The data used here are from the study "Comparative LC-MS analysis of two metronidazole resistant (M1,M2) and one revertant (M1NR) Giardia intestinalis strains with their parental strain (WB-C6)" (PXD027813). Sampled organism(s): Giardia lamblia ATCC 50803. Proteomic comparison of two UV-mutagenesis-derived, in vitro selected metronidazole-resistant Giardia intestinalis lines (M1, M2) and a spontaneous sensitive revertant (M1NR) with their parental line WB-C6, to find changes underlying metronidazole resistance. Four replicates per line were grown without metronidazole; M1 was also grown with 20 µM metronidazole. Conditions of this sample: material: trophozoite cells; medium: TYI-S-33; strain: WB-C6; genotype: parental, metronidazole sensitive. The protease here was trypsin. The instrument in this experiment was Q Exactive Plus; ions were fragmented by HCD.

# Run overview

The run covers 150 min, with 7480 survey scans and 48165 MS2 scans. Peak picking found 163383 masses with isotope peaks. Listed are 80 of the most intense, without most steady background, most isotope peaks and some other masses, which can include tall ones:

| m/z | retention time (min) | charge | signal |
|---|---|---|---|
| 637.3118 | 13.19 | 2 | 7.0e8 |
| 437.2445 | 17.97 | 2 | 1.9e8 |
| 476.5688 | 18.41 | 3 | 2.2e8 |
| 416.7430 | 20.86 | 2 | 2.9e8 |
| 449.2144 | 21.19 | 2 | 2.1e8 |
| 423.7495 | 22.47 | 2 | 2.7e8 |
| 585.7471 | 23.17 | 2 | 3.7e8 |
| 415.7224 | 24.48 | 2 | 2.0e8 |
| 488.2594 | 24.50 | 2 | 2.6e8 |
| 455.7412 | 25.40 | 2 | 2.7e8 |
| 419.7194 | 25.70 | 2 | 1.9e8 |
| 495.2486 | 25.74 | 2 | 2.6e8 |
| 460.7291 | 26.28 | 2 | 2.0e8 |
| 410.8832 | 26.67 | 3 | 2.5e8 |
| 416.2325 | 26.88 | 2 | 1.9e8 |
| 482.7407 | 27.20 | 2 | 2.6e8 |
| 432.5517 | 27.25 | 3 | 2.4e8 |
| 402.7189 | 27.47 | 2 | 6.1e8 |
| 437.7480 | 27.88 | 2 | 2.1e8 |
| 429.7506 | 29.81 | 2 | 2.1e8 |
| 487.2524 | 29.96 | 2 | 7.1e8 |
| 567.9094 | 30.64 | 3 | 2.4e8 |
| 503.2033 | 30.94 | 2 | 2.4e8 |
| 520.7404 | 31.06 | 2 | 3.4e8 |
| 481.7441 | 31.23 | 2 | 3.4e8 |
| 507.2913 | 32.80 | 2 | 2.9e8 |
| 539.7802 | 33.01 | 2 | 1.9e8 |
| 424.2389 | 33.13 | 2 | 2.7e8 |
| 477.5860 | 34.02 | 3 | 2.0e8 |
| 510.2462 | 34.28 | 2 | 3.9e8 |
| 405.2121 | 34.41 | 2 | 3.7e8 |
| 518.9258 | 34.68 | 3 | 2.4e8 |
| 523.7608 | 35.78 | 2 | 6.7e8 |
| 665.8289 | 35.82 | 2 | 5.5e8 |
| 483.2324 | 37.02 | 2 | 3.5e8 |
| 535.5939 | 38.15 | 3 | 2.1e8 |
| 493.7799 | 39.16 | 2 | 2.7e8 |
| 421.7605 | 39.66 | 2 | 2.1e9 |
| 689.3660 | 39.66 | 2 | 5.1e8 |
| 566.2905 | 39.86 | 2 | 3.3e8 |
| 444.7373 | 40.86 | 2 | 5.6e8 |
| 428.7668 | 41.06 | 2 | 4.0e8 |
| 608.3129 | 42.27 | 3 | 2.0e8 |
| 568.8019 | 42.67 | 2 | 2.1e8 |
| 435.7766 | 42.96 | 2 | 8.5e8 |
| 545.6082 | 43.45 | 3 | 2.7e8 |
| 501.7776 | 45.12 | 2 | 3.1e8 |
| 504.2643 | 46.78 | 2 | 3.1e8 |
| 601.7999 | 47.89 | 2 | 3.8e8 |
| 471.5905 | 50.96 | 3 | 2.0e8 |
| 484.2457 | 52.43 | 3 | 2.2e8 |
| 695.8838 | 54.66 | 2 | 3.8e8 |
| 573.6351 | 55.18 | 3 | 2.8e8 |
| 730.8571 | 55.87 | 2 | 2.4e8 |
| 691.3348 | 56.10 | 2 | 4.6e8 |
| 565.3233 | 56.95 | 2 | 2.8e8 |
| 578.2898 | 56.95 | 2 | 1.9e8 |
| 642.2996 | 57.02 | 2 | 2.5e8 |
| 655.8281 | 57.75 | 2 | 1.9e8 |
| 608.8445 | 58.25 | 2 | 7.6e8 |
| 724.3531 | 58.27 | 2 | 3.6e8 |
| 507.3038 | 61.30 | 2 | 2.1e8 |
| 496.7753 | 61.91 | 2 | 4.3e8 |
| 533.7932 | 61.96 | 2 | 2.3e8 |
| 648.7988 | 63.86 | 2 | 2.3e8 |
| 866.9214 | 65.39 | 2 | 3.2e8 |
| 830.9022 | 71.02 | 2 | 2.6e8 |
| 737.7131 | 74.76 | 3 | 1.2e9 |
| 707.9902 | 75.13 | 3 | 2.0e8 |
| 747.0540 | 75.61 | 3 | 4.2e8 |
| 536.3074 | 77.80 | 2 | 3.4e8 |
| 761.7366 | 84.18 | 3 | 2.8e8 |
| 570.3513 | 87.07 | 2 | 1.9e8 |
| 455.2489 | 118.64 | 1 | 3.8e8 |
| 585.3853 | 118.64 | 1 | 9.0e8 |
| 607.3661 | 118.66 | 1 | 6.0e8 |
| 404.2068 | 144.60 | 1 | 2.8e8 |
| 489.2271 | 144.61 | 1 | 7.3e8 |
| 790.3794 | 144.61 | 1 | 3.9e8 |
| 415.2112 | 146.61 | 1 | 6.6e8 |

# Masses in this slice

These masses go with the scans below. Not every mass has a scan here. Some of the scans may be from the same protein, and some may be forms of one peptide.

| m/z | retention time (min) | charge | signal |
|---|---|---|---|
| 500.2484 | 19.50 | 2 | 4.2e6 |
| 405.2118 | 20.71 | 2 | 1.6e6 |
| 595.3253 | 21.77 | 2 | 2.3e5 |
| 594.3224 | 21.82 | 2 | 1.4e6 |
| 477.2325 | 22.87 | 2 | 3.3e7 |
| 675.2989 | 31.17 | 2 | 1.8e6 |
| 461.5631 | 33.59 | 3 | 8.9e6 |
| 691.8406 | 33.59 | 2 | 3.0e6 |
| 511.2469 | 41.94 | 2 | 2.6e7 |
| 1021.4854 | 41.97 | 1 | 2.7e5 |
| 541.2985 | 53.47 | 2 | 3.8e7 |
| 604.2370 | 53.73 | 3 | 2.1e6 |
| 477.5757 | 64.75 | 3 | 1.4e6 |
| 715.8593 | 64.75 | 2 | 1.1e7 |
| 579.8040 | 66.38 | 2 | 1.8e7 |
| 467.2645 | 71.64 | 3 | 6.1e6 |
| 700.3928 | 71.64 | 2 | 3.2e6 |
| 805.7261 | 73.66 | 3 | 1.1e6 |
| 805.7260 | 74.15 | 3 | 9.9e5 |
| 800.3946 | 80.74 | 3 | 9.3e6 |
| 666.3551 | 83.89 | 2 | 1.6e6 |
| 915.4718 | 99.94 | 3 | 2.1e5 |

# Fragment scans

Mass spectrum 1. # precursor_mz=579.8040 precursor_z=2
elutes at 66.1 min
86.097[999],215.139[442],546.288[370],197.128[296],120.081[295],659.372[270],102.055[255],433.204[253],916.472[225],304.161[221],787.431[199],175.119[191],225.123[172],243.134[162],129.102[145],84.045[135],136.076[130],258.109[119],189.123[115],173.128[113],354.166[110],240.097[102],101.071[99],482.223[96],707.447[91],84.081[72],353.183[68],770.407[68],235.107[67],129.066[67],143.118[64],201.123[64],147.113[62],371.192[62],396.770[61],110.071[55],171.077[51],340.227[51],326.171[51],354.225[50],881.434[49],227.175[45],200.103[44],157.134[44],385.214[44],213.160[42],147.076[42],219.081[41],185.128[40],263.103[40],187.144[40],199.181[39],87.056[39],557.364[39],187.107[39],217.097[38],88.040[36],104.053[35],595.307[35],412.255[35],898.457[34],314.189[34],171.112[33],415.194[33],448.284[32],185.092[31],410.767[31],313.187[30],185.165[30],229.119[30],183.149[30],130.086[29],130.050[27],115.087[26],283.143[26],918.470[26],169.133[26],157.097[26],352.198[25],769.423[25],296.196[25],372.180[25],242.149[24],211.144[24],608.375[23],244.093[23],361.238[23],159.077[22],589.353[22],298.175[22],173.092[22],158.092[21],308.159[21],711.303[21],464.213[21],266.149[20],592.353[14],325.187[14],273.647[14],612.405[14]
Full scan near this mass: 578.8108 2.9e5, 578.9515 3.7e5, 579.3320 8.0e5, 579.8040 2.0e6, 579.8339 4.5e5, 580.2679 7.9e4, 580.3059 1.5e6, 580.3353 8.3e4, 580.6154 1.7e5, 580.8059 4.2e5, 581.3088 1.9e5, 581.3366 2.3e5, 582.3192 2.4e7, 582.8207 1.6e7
Ions assigned:
y_1 +R	175.12
y_2 +E	304.16
y_3 +E	433.20
y_4 +L	546.29
y_4^2	273.65
y_5 +L	659.37
y_6 +Q	787.43
y_7 +E	916.47
b_2 +EL	243.13
b_3 +E	372.18
y_1-NH3	158.09
y_3-H2O	415.19
y_6-H2O	769.42
y_6-NH3	770.41
y_6-H2O^2	385.21
y_7-H2O	898.46
b_2-H2O	225.12
b_3-H2O	354.17
b_4-H2O	482.22
b_5-H2O	595.31
a_1	102.06
a_2	215.14
int(LL-CO)	199.18
int(LL)	227.18
int(EQ-H2O)	240.10
int(QL)	242.15
int(EQ)	258.11
int(LEQ-H2O)	353.18
int(LEQ)	371.19
immonium E-H2O	84.05
immonium L/I	86.10
immonium Q	101.07
Ranking:
1. ELEQLLEER | very strong

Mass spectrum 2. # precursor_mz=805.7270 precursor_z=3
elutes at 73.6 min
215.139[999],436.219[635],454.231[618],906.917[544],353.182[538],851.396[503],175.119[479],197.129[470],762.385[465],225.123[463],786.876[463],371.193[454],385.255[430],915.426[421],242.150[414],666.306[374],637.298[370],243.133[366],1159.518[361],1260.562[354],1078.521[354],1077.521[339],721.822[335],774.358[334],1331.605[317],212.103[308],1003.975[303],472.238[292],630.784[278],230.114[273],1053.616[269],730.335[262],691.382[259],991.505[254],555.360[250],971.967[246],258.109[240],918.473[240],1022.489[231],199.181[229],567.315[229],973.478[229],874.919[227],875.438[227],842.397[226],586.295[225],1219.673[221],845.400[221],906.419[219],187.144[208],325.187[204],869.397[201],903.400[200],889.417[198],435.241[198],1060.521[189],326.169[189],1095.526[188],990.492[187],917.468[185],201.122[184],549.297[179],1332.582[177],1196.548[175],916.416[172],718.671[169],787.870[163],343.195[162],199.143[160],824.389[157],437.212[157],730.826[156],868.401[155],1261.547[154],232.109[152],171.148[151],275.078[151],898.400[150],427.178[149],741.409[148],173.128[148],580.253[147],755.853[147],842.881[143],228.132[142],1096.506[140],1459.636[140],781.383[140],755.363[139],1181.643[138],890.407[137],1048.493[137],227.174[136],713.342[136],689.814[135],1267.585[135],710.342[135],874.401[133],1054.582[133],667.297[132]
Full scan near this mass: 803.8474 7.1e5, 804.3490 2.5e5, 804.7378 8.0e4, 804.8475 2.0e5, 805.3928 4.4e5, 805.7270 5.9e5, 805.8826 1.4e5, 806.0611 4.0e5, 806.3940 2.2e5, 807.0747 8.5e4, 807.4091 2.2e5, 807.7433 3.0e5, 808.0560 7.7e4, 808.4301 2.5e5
Ions assigned:
y_1 +R	175.12
y_3 +LM[Oxidation]	435.24
y_5 +SD	637.30
y_6 +H	774.36
y_7 +A	845.40
y_10 +GEQ	1159.52
y_11 +T	1260.56
y_11^2	630.78
y_12 +A	1331.61
y_12^2	666.31
y_13^2 +Q	730.34
y_14^2 +L	786.88
y_15^2 +E	851.40
y_16^2 +Q	915.43
y_17^2 +L	971.97
y_18^2 +T	1022.49
b_2 +EL	243.13
b_3 +Q	371.19
b_4 +T	472.24
y_13-NH3^2	721.82
y_15-H2O^2	842.40
y_15-NH3^2	842.88
y_16-H2O^2	906.42
y_16-NH3^2	906.92
y_18-CH4SO^2	990.49
y_19-H2O^2	1077.52
b_2-H2O	225.12
b_3-H2O	353.18
b_4-H2O	454.23
b_5-H2O	567.32
a_2	215.14
a_3	343.20
int(QT-H2O)	212.10
int(QT)	230.11
int(LQ)	242.15
int(QE)	258.11
Ranking:
1. ELQTLQELQATGEQAHSDLM[Oxidation]R picked at isotope +1 | very strong

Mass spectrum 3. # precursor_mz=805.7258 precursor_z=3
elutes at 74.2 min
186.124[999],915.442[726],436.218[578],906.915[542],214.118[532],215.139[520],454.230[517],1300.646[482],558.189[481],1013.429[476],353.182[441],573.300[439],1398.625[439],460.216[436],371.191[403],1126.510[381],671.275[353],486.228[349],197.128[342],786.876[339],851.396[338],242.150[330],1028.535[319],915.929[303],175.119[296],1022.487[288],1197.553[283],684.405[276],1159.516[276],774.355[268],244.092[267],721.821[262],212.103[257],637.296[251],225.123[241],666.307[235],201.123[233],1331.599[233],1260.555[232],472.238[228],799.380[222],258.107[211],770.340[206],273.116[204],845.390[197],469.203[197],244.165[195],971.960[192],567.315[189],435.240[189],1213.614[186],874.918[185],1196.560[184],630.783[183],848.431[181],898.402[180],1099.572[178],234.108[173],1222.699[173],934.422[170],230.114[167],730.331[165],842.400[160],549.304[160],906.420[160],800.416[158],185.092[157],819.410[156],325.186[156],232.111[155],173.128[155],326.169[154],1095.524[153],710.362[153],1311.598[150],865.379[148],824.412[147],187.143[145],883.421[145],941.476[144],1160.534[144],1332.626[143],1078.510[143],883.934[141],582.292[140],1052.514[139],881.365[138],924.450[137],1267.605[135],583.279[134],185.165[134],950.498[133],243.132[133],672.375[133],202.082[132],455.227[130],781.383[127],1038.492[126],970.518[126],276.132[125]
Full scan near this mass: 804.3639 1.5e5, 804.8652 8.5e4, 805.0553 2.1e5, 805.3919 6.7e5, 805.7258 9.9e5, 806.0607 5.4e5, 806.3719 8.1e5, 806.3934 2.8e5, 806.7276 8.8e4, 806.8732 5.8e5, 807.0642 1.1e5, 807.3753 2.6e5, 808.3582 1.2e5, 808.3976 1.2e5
Ions assigned:
y_1 +R	175.12
y_3 +LM[Oxidation]	435.24
y_5 +SD	637.30
y_6 +H	774.36
y_7 +A	845.39
y_10 +GEQ	1159.52
y_11 +T	1260.56
y_11^2	630.78
y_12 +A	1331.60
y_12^2	666.31
y_13^2 +Q	730.33
y_14^2 +L	786.88
y_15^2 +E	851.40
y_17^2 +LQ	971.96
y_18^2 +T	1022.49
b_2 +EL	243.13
b_3 +Q	371.19
b_4 +T	472.24
y_5-CH4SO	573.30
y_11-CH4SO	1196.56
y_12-CH4SO	1267.61
y_13-NH3^2	721.82
y_15-H2O^2	842.40
y_16-H2O^2	906.42
y_16-NH3^2	906.92
b_2-H2O	225.12
b_3-H2O	353.18
b_4-H2O	454.23
b_5-H2O	567.32
b_7-H2O	824.41
b_17-NH3^2	924.45
b_19-NH3^2	1038.49
a_2	215.14
p-H2O^3	799.38
int(ATG-H2O)	212.10
int(ATG)	230.11
y_11-CH4SO+i	1197.55
Ranking:
1. ELQTLQELQATGEQAHSDLM[Oxidation]R picked at isotope +1 | very strong

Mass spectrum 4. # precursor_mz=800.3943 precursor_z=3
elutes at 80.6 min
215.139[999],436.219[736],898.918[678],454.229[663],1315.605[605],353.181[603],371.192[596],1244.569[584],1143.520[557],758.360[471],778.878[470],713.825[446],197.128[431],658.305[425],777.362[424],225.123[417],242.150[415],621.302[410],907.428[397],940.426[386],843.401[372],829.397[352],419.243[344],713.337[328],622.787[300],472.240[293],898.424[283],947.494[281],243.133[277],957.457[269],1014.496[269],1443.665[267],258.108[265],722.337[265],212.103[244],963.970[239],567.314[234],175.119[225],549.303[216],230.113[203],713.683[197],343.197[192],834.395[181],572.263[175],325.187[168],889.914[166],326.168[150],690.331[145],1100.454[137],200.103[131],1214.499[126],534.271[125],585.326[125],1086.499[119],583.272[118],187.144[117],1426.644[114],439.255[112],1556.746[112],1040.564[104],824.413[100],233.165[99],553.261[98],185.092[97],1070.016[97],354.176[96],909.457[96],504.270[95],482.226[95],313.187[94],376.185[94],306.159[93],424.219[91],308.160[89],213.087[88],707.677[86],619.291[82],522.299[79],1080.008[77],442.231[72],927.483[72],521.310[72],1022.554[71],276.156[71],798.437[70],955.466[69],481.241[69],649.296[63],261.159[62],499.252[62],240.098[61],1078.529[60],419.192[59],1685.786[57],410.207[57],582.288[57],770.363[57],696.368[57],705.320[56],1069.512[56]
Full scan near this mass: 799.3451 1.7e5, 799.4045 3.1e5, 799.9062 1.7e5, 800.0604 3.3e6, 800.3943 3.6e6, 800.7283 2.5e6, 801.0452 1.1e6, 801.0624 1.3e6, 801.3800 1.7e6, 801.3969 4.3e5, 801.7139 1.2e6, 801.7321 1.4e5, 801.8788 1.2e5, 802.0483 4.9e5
Ions assigned:
y_1 +R	175.12
y_2 +M	306.16
y_3 +L	419.24
y_4 +D	534.27
y_5 +S	621.30
y_6 +H	758.36
y_7 +A	829.40
y_8 +Q	957.46
y_9 +E	1086.50
y_10 +G	1143.52
y_10^2	572.26
y_11 +T	1244.57
y_11^2	622.79
y_12 +A	1315.61
y_12^2	658.31
y_13 +Q	1443.67
y_13^2	722.34
y_14 +L	1556.75
y_14^2	778.88
y_15 +E	1685.79
y_15^2	843.40
y_16^2 +Q	907.43
y_17^2 +L	963.97
y_18^2 +T	1014.50
y_19^2 +Q	1078.53
b_2 +EL	243.13
b_3 +Q	371.19
b_4 +T	472.24
b_5 +L	585.33
y_8-NH3	940.43
y_12-H2O^2	649.30
y_13-NH3	1426.64
y_13-H2O^2	713.34
y_13-NH3^2	713.83
y_14-NH3^2	770.36
y_15-H2O^2	834.40
y_16-H2O^2	898.42
y_16-NH3^2	898.92
y_19-H2O^2	1069.51
y_19-NH3^2	1070.02
b_2-H2O	225.12
b_3-H2O	353.18
b_4-H2O	454.23
b_5-H2O	567.31
b_7-H2O	824.41
a_2	215.14
a_3	343.20
int(QA)	200.10
int(QT-H2O)	212.10
int(QT)	230.11
int(QE-H2O)	240.10
int(LQ)	242.15
int(QE)	258.11
int(LQA)	313.19
int(ELQA)	442.23
int(QELQ)	499.25
Ranking:
1. ELQTLQELQATGEQAHSDLMR picked at isotope +1 | very strong

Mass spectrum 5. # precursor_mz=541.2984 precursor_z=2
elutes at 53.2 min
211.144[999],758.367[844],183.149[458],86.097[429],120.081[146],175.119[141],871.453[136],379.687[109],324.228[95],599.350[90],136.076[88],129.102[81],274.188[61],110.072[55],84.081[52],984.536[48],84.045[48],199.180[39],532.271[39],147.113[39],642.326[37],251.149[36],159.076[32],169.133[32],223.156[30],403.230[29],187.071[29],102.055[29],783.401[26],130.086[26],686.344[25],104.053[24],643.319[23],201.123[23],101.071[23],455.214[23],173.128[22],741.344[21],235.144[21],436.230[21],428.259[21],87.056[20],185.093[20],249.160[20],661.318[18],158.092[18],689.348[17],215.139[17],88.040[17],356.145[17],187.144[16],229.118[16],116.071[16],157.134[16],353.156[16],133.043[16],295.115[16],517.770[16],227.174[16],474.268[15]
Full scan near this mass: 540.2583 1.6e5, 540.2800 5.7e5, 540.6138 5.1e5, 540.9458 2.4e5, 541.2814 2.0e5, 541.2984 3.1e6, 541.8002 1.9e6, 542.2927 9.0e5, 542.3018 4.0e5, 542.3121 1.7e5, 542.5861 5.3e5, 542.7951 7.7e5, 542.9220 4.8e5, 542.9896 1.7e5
Ions assigned:
y_1 +R	175.12
y_3 +VE	403.23
y_4 +E	532.27
y_5 +E	661.32
y_6 +P	758.37
y_6^2	379.69
y_7 +I	871.45
y_7^2	436.23
y_8 +L	984.54
b_2 +PL	211.14
b_3 +I	324.23
y_1-NH3	158.09
y_6-NH3	741.34
a_2	183.15
int(LI-CO)	199.18
int(EV-CO)	201.12
int(LI)	227.17
int(EV)	229.12
int(PEE)	356.15
int(PEEV)	455.21
immonium E-H2O	84.05
immonium L/I	86.10
immonium E	102.06
Ranking:
1. PLIPEEVER | very strong

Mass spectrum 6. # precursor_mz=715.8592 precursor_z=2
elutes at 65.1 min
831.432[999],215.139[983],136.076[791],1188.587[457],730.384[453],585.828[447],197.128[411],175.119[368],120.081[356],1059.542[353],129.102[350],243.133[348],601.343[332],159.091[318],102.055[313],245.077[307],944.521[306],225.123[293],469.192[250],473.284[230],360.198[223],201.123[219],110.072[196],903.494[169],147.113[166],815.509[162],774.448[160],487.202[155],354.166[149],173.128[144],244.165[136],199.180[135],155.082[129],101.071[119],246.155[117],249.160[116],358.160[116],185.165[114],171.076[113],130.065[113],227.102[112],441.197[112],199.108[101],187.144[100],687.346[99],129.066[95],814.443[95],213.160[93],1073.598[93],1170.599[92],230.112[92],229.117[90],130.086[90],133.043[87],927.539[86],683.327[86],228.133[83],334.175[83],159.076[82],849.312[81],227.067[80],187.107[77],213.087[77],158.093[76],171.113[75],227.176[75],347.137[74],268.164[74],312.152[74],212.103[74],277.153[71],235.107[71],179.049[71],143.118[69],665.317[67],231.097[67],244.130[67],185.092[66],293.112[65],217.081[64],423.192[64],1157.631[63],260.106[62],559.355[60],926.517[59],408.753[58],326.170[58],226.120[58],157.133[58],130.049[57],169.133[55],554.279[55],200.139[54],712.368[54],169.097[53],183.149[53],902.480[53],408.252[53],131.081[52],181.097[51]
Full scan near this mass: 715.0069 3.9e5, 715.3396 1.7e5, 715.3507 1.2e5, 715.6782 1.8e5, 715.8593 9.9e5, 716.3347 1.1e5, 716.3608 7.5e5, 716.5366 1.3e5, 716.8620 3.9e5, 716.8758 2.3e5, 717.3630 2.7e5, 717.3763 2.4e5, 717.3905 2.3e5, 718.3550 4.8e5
Ions assigned:
y_1 +R	175.12
y_2 +A	246.16
y_3 +N	360.20
y_4 +L	473.28
y_5 +Q	601.34
y_6 +E	730.38
y_7 +T	831.43
y_8 +L	944.52
y_9 +D	1059.54
y_10 +E	1188.59
b_2 +EI	243.13
b_4 +ED	487.20
y_1-NH3	158.09
y_6-H2O	712.37
b_2-H2O	225.12
b_3-H2O	354.17
b_4-H2O	469.19
b_6-H2O	683.33
a_1	102.06
a_2	215.14
int(LN-CO)	200.14
int(DL-CO)	201.12
int(TE-H2O)	213.09
int(ED-CO)	217.08
int(ED-H2O)	227.07
int(LN)	228.13
int(DL)	229.12
int(TE)	231.10
int(ED)	245.08
int(IED)	358.16
immonium Q	101.07
Ranking:
1. EIEDLTEQLNAR | very strong

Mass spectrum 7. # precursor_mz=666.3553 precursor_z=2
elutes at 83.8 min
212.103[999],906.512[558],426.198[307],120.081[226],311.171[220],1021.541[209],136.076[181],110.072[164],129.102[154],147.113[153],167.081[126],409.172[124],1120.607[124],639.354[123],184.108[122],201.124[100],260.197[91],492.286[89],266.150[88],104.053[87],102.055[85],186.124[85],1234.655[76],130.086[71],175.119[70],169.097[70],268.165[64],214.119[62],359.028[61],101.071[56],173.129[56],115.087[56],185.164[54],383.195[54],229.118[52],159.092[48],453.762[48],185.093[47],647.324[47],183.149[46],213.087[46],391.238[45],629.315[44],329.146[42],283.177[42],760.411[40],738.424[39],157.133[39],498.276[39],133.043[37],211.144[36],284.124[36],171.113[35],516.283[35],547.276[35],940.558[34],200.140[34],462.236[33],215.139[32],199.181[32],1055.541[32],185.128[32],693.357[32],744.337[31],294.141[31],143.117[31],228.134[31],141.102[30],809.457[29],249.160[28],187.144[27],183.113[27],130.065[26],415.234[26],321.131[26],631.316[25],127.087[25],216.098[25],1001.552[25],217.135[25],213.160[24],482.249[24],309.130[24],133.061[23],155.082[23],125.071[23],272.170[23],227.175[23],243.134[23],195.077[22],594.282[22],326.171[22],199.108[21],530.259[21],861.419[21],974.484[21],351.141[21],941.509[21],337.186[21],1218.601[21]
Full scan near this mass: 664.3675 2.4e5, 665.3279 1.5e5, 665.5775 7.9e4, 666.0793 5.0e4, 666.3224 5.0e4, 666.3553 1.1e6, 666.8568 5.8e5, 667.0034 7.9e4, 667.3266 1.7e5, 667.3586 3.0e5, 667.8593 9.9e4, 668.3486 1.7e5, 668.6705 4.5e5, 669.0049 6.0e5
Ions assigned:
y_1 +K	147.11
y_2 +L	260.20
y_3 +M	391.24
y_4 +T	492.29
y_5 +F	639.35
y_6 +V	738.42
y_7 +A	809.46
y_8 +P	906.51
y_8^2	453.76
y_9 +D	1021.54
y_10 +V	1120.61
y_11 +N	1234.66
b_2 +PN	212.10
b_3 +V	311.17
b_4 +D	426.20
b_7 +PAV	693.36
y_1-H2O	129.10
y_1-NH3	130.09
b_2-NH3	195.08
b_3-NH3	294.14
b_4-NH3	409.17
a_2	184.11
a_3	283.18
int(PA-CO)	141.10
int(AV-CO)	143.12
int(PA)	169.10
int(AV)	171.11
int(DP-CO)	185.09
int(NV-CO)	186.12
int(DP)	213.09
int(NV)	214.12
int(PAV)	268.17
int(DPA)	284.12
int(NVD)	329.15
int(VDPA)	383.20
int(PAVF)	415.23
int(PAVFT)	516.28
int(PAVFTM)	647.32
immonium M	104.05
immonium F	120.08
Ranking:
1. PNVDPAVFTMLK | very strong

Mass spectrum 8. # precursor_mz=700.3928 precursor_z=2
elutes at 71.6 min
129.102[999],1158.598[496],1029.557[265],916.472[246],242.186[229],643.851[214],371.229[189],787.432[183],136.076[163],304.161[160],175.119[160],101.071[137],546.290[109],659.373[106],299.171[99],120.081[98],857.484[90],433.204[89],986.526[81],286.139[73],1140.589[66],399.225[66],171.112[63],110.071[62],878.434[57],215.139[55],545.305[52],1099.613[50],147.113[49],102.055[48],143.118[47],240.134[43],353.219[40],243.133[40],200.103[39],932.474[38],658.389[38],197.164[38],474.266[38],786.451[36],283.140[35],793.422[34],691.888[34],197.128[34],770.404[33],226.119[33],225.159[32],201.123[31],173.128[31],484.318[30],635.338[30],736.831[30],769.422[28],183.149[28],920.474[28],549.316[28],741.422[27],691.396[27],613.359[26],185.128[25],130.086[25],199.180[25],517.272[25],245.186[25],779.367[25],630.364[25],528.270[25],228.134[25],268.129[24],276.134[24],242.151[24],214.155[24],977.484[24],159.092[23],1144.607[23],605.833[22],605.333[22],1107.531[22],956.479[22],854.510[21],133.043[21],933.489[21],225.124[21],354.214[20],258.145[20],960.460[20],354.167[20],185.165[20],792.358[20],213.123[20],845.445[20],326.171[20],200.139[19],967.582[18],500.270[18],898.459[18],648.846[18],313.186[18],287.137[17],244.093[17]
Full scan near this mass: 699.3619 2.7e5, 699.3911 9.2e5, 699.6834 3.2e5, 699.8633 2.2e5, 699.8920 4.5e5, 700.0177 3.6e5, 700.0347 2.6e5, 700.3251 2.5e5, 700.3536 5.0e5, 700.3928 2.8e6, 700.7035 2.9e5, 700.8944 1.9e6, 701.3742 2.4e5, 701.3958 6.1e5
Relative to scan 1, the neutral mass is about 241.18 Da heavier. Recurring here: scan 1's y_1, y_2, y_3, y_4, y_5, y_6 and y_7. Shifted by that mass: scan 1's b_2 to 484.32 (b_4 here), b_3 to 613.36 (b_5 here).
Ions assigned:
y_1 +R	175.12
y_2 +E	304.16
y_3 +E	433.20
y_4 +L	546.29
y_5 +L	659.37
y_6 +Q	787.43
y_7 +E	916.47
y_8 +L	1029.56
y_9 +E	1158.60
y_10^2 +K	643.85
b_2 +LK	242.19
b_3 +E	371.23
b_4 +L	484.32
b_5 +E	613.36
b_8 +QLL	967.58
y_2-NH3	287.14
y_6-H2O	769.42
y_6-NH3	770.40
y_7-H2O	898.46
y_9-H2O	1140.59
y_10-NH3^2	635.34
b_2-NH3	225.16
b_3-H2O	353.22
int(QL-CO)	214.16
int(EL-CO)	215.14
int(EL-H2O)	225.12
int(KE-H2O)	240.13
int(QL)	242.15
int(EL)	243.13
int(KE)	258.15
int(KELE)	500.27
immonium Q	101.07
immonium E	102.06
Ranking:
1. LKELEQLLEER | very strong

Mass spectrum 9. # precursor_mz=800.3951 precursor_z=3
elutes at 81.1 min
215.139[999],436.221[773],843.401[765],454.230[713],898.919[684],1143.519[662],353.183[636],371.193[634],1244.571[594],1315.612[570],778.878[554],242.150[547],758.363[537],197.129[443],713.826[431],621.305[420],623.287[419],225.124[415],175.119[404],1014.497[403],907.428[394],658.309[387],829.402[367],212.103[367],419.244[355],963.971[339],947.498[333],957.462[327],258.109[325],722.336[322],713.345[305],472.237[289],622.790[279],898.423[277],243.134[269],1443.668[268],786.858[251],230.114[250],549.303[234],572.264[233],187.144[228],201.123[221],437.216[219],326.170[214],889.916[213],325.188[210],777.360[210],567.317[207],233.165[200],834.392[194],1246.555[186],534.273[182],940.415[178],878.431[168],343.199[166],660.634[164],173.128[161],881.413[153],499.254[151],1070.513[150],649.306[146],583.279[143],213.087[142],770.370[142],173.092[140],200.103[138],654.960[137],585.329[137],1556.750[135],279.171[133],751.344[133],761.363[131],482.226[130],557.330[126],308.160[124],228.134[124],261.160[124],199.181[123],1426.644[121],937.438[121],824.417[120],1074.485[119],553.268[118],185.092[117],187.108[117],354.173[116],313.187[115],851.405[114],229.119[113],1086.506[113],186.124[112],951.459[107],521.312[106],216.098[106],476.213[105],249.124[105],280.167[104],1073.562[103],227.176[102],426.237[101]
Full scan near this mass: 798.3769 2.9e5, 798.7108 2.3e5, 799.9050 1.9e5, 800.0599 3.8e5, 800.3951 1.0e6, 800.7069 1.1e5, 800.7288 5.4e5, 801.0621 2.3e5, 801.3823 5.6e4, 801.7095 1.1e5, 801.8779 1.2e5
Ions assigned:
y_1 +R	175.12
y_3 +LM	419.24
y_4 +D	534.27
y_5 +S	621.31
y_6 +H	758.36
y_7 +A	829.40
y_8 +Q	957.46
y_9 +E	1086.51
y_10 +G	1143.52
y_10^2	572.26
y_11 +T	1244.57
y_11^2	622.79
y_12 +A	1315.61
y_12^2	658.31
y_13 +Q	1443.67
y_13^2	722.34
y_14 +L	1556.75
y_14^2	778.88
y_15^2 +E	843.40
y_16^2 +Q	907.43
y_17^2 +L	963.97
y_18^2 +T	1014.50
b_2 +EL	243.13
b_3 +Q	371.19
b_4 +T	472.24
b_5 +L	585.33
y_12-H2O^2	649.31
y_13-NH3	1426.64
y_13-NH3^2	713.83
y_14-NH3^2	770.37
y_15-H2O^2	834.39
y_16-H2O^2	898.42
y_16-NH3^2	898.92
b_2-H2O	225.12
b_3-H2O	353.18
b_4-H2O	454.23
b_5-H2O	567.32
b_7-H2O	824.42
a_2	215.14
a_3	343.20
a_5	557.33
int(AT)	173.09
int(QA)	200.10
int(DL-CO)	201.12
int(QT-H2O)	212.10
int(DL)	229.12
int(QT)	230.11
int(LQ)	242.15
int(QE)	258.11
int(LQA)	313.19
int(QELQ)	499.25
y_11^2+i	623.29
Ranking:
1. ELQTLQELQATGEQAHSDLMR picked at isotope +1 | very strong

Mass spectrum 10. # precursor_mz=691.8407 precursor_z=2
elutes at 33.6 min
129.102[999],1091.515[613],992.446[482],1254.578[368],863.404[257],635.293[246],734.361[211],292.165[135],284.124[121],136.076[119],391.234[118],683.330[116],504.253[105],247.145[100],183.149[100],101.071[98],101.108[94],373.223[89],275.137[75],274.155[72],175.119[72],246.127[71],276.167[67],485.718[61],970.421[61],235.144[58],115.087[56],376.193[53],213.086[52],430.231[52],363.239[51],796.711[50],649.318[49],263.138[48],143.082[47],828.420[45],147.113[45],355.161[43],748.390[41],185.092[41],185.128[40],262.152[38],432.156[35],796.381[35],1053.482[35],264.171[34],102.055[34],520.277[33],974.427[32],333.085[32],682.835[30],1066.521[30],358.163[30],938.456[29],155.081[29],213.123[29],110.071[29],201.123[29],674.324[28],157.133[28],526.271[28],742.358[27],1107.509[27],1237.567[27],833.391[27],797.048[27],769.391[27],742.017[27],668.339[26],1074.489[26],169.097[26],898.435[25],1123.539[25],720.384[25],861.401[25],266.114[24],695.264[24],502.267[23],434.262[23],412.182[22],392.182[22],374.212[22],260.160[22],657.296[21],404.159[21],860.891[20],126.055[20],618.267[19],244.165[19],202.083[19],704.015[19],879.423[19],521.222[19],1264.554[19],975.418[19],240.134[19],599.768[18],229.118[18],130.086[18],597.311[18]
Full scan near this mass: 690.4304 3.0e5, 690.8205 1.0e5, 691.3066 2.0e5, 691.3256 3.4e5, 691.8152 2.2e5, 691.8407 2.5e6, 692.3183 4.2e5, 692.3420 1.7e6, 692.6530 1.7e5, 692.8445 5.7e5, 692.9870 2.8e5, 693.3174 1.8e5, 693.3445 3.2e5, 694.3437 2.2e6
Ions assigned:
y_1 +R	175.12
y_2 +S	262.15
y_3 +N	376.19
y_4 +Q	504.25
y_5 +M	635.29
y_6 +V	734.36
y_7 +E	863.40
y_8 +E	992.45
y_9 +V	1091.52
y_10 +Y	1254.58
b_2 +KY	292.17
b_3 +V	391.23
b_4 +E	520.28
b_5 +E	649.32
b_6 +V	748.39
b_7 +M	879.42
y_5-NH3	618.27
y_8-H2O	974.43
y_8-NH3	975.42
y_9-NH3	1074.49
b_2-H2O	274.16
b_2-NH3	275.14
b_3-H2O	373.22
b_3-NH3	374.21
b_4-H2O	502.27
a_1	101.11
a_2	264.17
a_3	363.24
p-H2O^2	682.84
p-NH3^2	683.33
int(VE-CO)	201.12
int(NS)	202.08
int(VE)	229.12
int(YV-CO)	235.14
int(YV)	263.14
int(VEE)	358.16
int(YVE)	392.18
int(YVEE)	521.22
immonium Q	101.07
immonium E	102.06
immonium Y	136.08
Ranking:
1. KYVEEVMQNSR | very strong

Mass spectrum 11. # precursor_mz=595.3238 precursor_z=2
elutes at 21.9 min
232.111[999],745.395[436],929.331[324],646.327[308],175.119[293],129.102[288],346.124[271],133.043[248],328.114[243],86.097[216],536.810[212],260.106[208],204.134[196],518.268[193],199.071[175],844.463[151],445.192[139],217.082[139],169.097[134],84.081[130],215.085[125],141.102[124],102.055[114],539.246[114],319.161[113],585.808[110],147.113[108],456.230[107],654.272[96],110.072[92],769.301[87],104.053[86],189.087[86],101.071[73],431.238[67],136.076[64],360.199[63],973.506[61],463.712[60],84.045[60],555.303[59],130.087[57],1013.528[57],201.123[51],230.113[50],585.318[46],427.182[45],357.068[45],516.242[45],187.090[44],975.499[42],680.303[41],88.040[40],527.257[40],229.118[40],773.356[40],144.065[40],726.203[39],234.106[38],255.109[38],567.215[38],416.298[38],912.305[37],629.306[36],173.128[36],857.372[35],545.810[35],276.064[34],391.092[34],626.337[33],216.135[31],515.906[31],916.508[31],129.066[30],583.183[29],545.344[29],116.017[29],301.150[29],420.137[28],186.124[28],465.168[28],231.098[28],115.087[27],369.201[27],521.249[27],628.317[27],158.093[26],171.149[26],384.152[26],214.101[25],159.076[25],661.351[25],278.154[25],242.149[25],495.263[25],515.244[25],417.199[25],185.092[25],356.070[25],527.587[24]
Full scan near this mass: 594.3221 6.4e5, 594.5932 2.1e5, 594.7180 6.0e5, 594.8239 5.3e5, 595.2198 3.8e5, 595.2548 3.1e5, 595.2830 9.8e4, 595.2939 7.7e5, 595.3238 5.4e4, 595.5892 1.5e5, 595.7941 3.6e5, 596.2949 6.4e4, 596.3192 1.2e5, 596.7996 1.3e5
Ions assigned:
y_1 +R	175.12
y_3 +LK	416.30
y_4 +E	545.34
y_7 +EIE	916.51
y_8^2 +R	536.81
b_8	1013.53
y_1-NH3	158.09
b_2-NH3	255.11
b_3-NH3	384.15
a_1	88.04
p-H2O^2	585.32
p-NH3^2	585.81
immonium E-H2O	84.05
immonium K-NH3	84.08
immonium L/I	86.10
immonium E	102.06
Ranking:
1. DREIEELKR picked at isotope +2 | weak

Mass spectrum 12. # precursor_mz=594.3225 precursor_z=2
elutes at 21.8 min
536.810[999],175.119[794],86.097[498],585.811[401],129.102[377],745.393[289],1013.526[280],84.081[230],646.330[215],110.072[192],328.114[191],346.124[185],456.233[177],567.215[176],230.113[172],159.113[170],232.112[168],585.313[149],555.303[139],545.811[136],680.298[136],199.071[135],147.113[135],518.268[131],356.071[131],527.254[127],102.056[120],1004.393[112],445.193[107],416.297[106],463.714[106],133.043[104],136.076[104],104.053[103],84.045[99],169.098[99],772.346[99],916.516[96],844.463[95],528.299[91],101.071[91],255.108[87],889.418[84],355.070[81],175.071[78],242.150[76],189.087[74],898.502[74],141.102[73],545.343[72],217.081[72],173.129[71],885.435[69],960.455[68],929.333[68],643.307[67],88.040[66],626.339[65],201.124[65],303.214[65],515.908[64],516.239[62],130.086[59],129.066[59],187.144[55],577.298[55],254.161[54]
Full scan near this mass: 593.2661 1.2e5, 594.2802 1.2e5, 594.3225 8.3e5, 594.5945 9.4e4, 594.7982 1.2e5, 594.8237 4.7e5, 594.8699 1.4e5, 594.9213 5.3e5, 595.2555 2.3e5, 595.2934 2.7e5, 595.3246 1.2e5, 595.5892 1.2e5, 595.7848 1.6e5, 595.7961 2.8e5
Ions assigned:
y_1 +R	175.12
y_2 +K	303.21
y_3 +L	416.30
y_4 +E	545.34
y_7 +EIE	916.52
y_8^2 +R	536.81
b_5	643.31
b_6 +E	772.35
b_7 +L	885.44
b_8 +K	1013.53
y_7-H2O	898.50
y_8-NH3^2	528.30
b_2-NH3	255.11
a_1	88.04
p-H2O^2	585.31
p-NH3^2	585.81
immonium E-H2O	84.05
immonium K-NH3	84.08
immonium L/I	86.10
immonium E	102.06
Ranking:
1. DREIEELKR | very strong

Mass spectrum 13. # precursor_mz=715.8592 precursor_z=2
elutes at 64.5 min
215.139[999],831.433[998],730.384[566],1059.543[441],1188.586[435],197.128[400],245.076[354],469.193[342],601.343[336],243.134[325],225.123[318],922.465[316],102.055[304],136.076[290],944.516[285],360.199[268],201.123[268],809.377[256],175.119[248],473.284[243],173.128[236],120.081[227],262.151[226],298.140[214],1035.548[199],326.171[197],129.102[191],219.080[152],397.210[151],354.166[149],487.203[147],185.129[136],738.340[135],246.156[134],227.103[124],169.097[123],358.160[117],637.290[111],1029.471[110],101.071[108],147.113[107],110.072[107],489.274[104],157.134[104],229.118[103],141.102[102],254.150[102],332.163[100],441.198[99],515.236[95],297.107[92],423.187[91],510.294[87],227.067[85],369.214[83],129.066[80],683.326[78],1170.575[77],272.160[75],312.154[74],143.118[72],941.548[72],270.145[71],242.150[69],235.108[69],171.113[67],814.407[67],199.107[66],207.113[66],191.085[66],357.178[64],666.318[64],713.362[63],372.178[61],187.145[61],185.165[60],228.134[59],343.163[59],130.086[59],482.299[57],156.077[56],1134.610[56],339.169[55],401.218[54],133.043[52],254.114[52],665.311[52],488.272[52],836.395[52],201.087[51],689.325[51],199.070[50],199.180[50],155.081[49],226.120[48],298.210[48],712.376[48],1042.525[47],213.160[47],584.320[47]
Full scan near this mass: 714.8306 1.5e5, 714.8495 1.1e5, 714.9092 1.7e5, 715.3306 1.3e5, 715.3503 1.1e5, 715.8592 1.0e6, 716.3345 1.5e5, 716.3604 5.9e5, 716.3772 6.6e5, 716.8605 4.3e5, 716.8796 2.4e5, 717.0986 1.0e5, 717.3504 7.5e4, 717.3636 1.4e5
The same precursor as scan 6. Recurring here: scan 6's y_3, y_4, y_5, y_6, y_7, y_8, y_9 and y_10.
Ions assigned:
y_1 +R	175.12
y_2 +A	246.16
y_3 +N	360.20
y_4 +L	473.28
y_5 +Q	601.34
y_6 +E	730.38
y_7 +T	831.43
y_8 +L	944.52
y_9 +D	1059.54
y_10 +E	1188.59
b_2 +EI	243.13
b_3 +E	372.18
b_4 +D	487.20
y_5-NH3	584.32
y_6-H2O	712.38
y_6-NH3	713.36
y_7-NH3	814.41
y_9-NH3	1042.53
y_10-H2O	1170.58
b_2-H2O	225.12
b_3-H2O	354.17
b_4-H2O	469.19
b_6-H2O	683.33
a_1	102.06
a_2	215.14
int(DL-CO)	201.12
int(ED-H2O)	227.07
int(LN)	228.13
int(DL)	229.12
int(QL)	242.15
int(ED)	245.08
int(IED)	358.16
immonium Q	101.07
Ranking:
1. EIEDLTEQLNAR | very strong

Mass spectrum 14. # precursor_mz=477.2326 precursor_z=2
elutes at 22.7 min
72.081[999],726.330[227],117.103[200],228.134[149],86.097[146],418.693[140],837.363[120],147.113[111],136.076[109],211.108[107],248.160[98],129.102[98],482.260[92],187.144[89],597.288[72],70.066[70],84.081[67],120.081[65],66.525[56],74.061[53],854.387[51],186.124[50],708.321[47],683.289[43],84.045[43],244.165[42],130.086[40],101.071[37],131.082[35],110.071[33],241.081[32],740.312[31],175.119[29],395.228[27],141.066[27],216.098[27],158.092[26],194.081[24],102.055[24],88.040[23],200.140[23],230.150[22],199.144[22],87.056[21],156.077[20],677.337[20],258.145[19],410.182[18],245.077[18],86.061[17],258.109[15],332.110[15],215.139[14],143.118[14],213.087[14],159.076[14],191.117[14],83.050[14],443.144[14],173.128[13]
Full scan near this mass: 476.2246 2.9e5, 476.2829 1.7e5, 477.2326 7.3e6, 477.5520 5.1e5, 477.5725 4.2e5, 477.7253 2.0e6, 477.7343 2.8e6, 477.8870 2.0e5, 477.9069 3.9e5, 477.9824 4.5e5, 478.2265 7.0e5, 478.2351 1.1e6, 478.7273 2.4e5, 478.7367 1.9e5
Ions assigned:
y_1 +K	147.11
y_2 +T	248.16
y_3 +F	395.23
y_4 +S	482.26
y_5 +D	597.29
y_6 +E	726.33
y_7 +Q	854.39
b_2 +VQ	228.13
y_1-H2O	129.10
y_1-NH3	130.09
y_2-H2O	230.15
y_6-H2O	708.32
y_7-NH3	837.36
y_7-H2O^2	418.69
b_2-NH3	211.11
a_2	200.14
int(ED)	245.08
int(QE)	258.11
int(EDS)	332.11
immonium V	72.08
immonium T	74.06
immonium E-H2O	84.05
immonium K-NH3	84.08
immonium D	88.04
immonium Q	101.07
immonium E	102.06
immonium F	120.08
Ranking:
1. VQEDSFTK | very strong

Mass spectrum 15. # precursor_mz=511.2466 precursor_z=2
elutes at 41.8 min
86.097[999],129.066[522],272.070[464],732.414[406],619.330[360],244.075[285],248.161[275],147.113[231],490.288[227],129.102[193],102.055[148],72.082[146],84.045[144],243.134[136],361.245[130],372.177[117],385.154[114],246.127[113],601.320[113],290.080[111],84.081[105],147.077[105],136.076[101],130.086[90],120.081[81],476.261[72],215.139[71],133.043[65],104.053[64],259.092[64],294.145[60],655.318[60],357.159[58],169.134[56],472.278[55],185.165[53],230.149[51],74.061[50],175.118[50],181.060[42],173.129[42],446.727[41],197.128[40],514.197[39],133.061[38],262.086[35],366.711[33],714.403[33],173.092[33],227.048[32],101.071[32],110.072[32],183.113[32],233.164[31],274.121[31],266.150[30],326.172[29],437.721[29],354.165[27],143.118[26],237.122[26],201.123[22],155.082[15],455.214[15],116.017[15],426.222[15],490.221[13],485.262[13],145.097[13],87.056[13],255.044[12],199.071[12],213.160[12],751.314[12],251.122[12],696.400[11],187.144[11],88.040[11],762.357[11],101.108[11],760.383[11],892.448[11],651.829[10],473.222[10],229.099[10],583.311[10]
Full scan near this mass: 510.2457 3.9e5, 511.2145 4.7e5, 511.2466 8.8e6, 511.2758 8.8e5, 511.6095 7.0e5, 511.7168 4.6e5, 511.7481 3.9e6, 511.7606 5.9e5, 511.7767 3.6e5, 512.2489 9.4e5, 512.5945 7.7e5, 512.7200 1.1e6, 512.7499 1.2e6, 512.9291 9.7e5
Ions assigned:
y_1 +K	147.11
y_2 +T	248.16
y_3 +L	361.25
y_4 +E	490.29
y_5 +E	619.33
y_6 +L	732.41
y_6^2	366.71
y_7 +C[Carbamidomethyl]	892.45
y_7^2	446.73
b_2 +EC[Carbamidomethyl]	290.08
y_1-H2O	129.10
y_1-NH3	130.09
y_2-H2O	230.15
y_4-H2O	472.28
y_5-H2O	601.32
y_6-H2O	714.40
y_7-H2O^2	437.72
b_2-H2O	272.07
b_3-H2O	385.15
b_4-H2O	514.20
a_1	102.06
a_2	262.09
int(LT-CO)	187.14
int(LT-H2O)	197.13
int(LT)	215.14
int(LE)	243.13
int(C[Carbamidomethyl]L-CO)	246.13
int(EE)	259.09
int(C[Carbamidomethyl]L)	274.12
int(LEE-H2O)	354.17
int(LEE)	372.18
int(EELT)	473.22
int(LEEL)	485.26
immonium T	74.06
immonium E-H2O	84.05
immonium K-NH3	84.08
immonium L/I	86.10
immonium K	101.11
immonium C(cam)	133.04
Ranking:
1. EC[Carbamidomethyl]LEELTK | very strong

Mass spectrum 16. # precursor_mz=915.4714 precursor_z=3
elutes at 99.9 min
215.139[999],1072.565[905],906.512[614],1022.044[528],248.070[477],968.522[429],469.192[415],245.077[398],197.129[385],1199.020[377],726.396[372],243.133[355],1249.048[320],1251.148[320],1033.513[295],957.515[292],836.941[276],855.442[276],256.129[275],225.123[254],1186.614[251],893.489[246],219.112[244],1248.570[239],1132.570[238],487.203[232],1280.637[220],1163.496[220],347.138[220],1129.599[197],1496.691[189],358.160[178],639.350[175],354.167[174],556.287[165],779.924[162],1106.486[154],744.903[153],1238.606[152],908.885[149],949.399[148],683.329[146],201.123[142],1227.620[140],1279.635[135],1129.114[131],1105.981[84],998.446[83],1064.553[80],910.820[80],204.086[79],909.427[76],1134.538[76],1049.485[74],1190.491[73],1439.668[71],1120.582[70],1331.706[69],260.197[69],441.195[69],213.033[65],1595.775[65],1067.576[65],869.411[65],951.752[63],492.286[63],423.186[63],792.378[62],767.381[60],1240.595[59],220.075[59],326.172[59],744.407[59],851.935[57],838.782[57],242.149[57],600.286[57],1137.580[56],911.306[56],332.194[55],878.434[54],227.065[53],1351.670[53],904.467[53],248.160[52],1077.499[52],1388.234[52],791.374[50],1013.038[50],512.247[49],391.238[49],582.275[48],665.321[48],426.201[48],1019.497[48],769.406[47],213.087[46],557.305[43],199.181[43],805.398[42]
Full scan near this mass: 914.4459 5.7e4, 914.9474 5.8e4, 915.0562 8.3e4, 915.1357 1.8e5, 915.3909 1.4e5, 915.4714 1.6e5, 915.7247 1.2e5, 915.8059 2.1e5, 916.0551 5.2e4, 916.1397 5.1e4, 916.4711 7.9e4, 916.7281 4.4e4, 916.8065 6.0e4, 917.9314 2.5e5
Ions assigned:
y_2 +LK	260.20
y_3 +M	391.24
y_4 +T	492.29
y_5 +F	639.35
y_8 +PAV	906.51
y_12	1331.71
y_13^2 +R	744.41
y_14^2 +A	779.92
y_15^2 +N	836.94
y_16^2 +L	893.49
y_17^2 +Q	957.52
y_18^2 +E	1022.04
y_19^2 +T	1072.57
y_20^2 +L	1129.11
y_21^2 +D	1186.61
y_22^2 +E	1251.15
b_2 +EI	243.13
b_4 +ED	487.20
b_5 +L	600.29
y_18-H2O^2	1013.04
y_20-NH3^2	1120.58
b_2-H2O	225.12
b_3-H2O	354.17
b_4-H2O	469.19
b_5-H2O	582.28
b_6-H2O	683.33
b_11-H2O	1238.61
a_2	215.14
int(DP)	213.09
int(ED-H2O)	227.07
int(QL)	242.15
int(ED)	245.08
int(IED)	358.16
int(PNVD)	426.20
y_13^2+i	744.90
Ranking:
1. EIEDLTEQLNARPNVDPAVFTMLK picked at isotope +1 | very strong

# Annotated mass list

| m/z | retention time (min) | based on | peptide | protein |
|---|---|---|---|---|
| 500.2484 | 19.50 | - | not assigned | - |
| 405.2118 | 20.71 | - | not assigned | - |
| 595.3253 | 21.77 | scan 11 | DREIEELKR picked at isotope +2 (only a guess) | Uncharacterized protein (A8BAF5), if the peptide is right |
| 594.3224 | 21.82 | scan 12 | DREIEELKR | Uncharacterized protein (A8BAF5) |
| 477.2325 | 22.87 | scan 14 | VQEDSFTK | Uncharacterized protein (A8BAF5) |
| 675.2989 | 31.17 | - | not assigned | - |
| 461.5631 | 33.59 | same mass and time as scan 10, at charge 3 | KYVEEVMQNSR | Uncharacterized protein (A8BAF5) |
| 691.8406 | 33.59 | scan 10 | KYVEEVMQNSR | Uncharacterized protein (A8BAF5) |
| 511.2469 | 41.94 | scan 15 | EC[Carbamidomethyl]LEELTK | Uncharacterized protein (A8BAF5) |
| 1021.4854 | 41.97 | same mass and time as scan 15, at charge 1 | EC[Carbamidomethyl]LEELTK | Uncharacterized protein (A8BAF5) |
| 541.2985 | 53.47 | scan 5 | PLIPEEVER | Uncharacterized protein (A8BAF5) |
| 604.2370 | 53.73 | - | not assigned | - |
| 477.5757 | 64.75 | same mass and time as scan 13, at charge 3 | EIEDLTEQLNAR | Uncharacterized protein (A8BAF5) |
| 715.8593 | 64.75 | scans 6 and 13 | EIEDLTEQLNAR | Uncharacterized protein (A8BAF5) |
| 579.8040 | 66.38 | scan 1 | ELEQLLEER | Uncharacterized protein (A8BAF5) |
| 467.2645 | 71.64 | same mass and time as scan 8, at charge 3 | LKELEQLLEER | Uncharacterized protein (A8BAF5) |
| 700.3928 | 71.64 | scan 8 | LKELEQLLEER | Uncharacterized protein (A8BAF5) |
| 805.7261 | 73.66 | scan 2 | ELQTLQELQATGEQAHSDLM[Oxidation]R picked at isotope +1 | Uncharacterized protein (A8BAF5) |
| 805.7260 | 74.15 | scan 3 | ELQTLQELQATGEQAHSDLM[Oxidation]R picked at isotope +1 | Uncharacterized protein (A8BAF5) |
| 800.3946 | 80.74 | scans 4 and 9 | ELQTLQELQATGEQAHSDLMR picked at isotope +1 | Uncharacterized protein (A8BAF5) |
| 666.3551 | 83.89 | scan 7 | PNVDPAVFTMLK | Uncharacterized protein (A8BAF5) |
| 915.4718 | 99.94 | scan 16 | EIEDLTEQLNARPNVDPAVFTMLK picked at isotope +1 | Uncharacterized protein (A8BAF5) |

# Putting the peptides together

- Scans 1, 2, 3, 4, 5, 6, 7, 8, 9, 10, 12, 13, 14, 15 and 16: 11 peptides of Uncharacterized protein (GL50803_0017249, A8BAF5). These scans cover residues 690-710, 742-749, 773-780, 808-818, 827-850, 863-871 and 897-916 of its 1675 residues. Scan 11 may belong here too.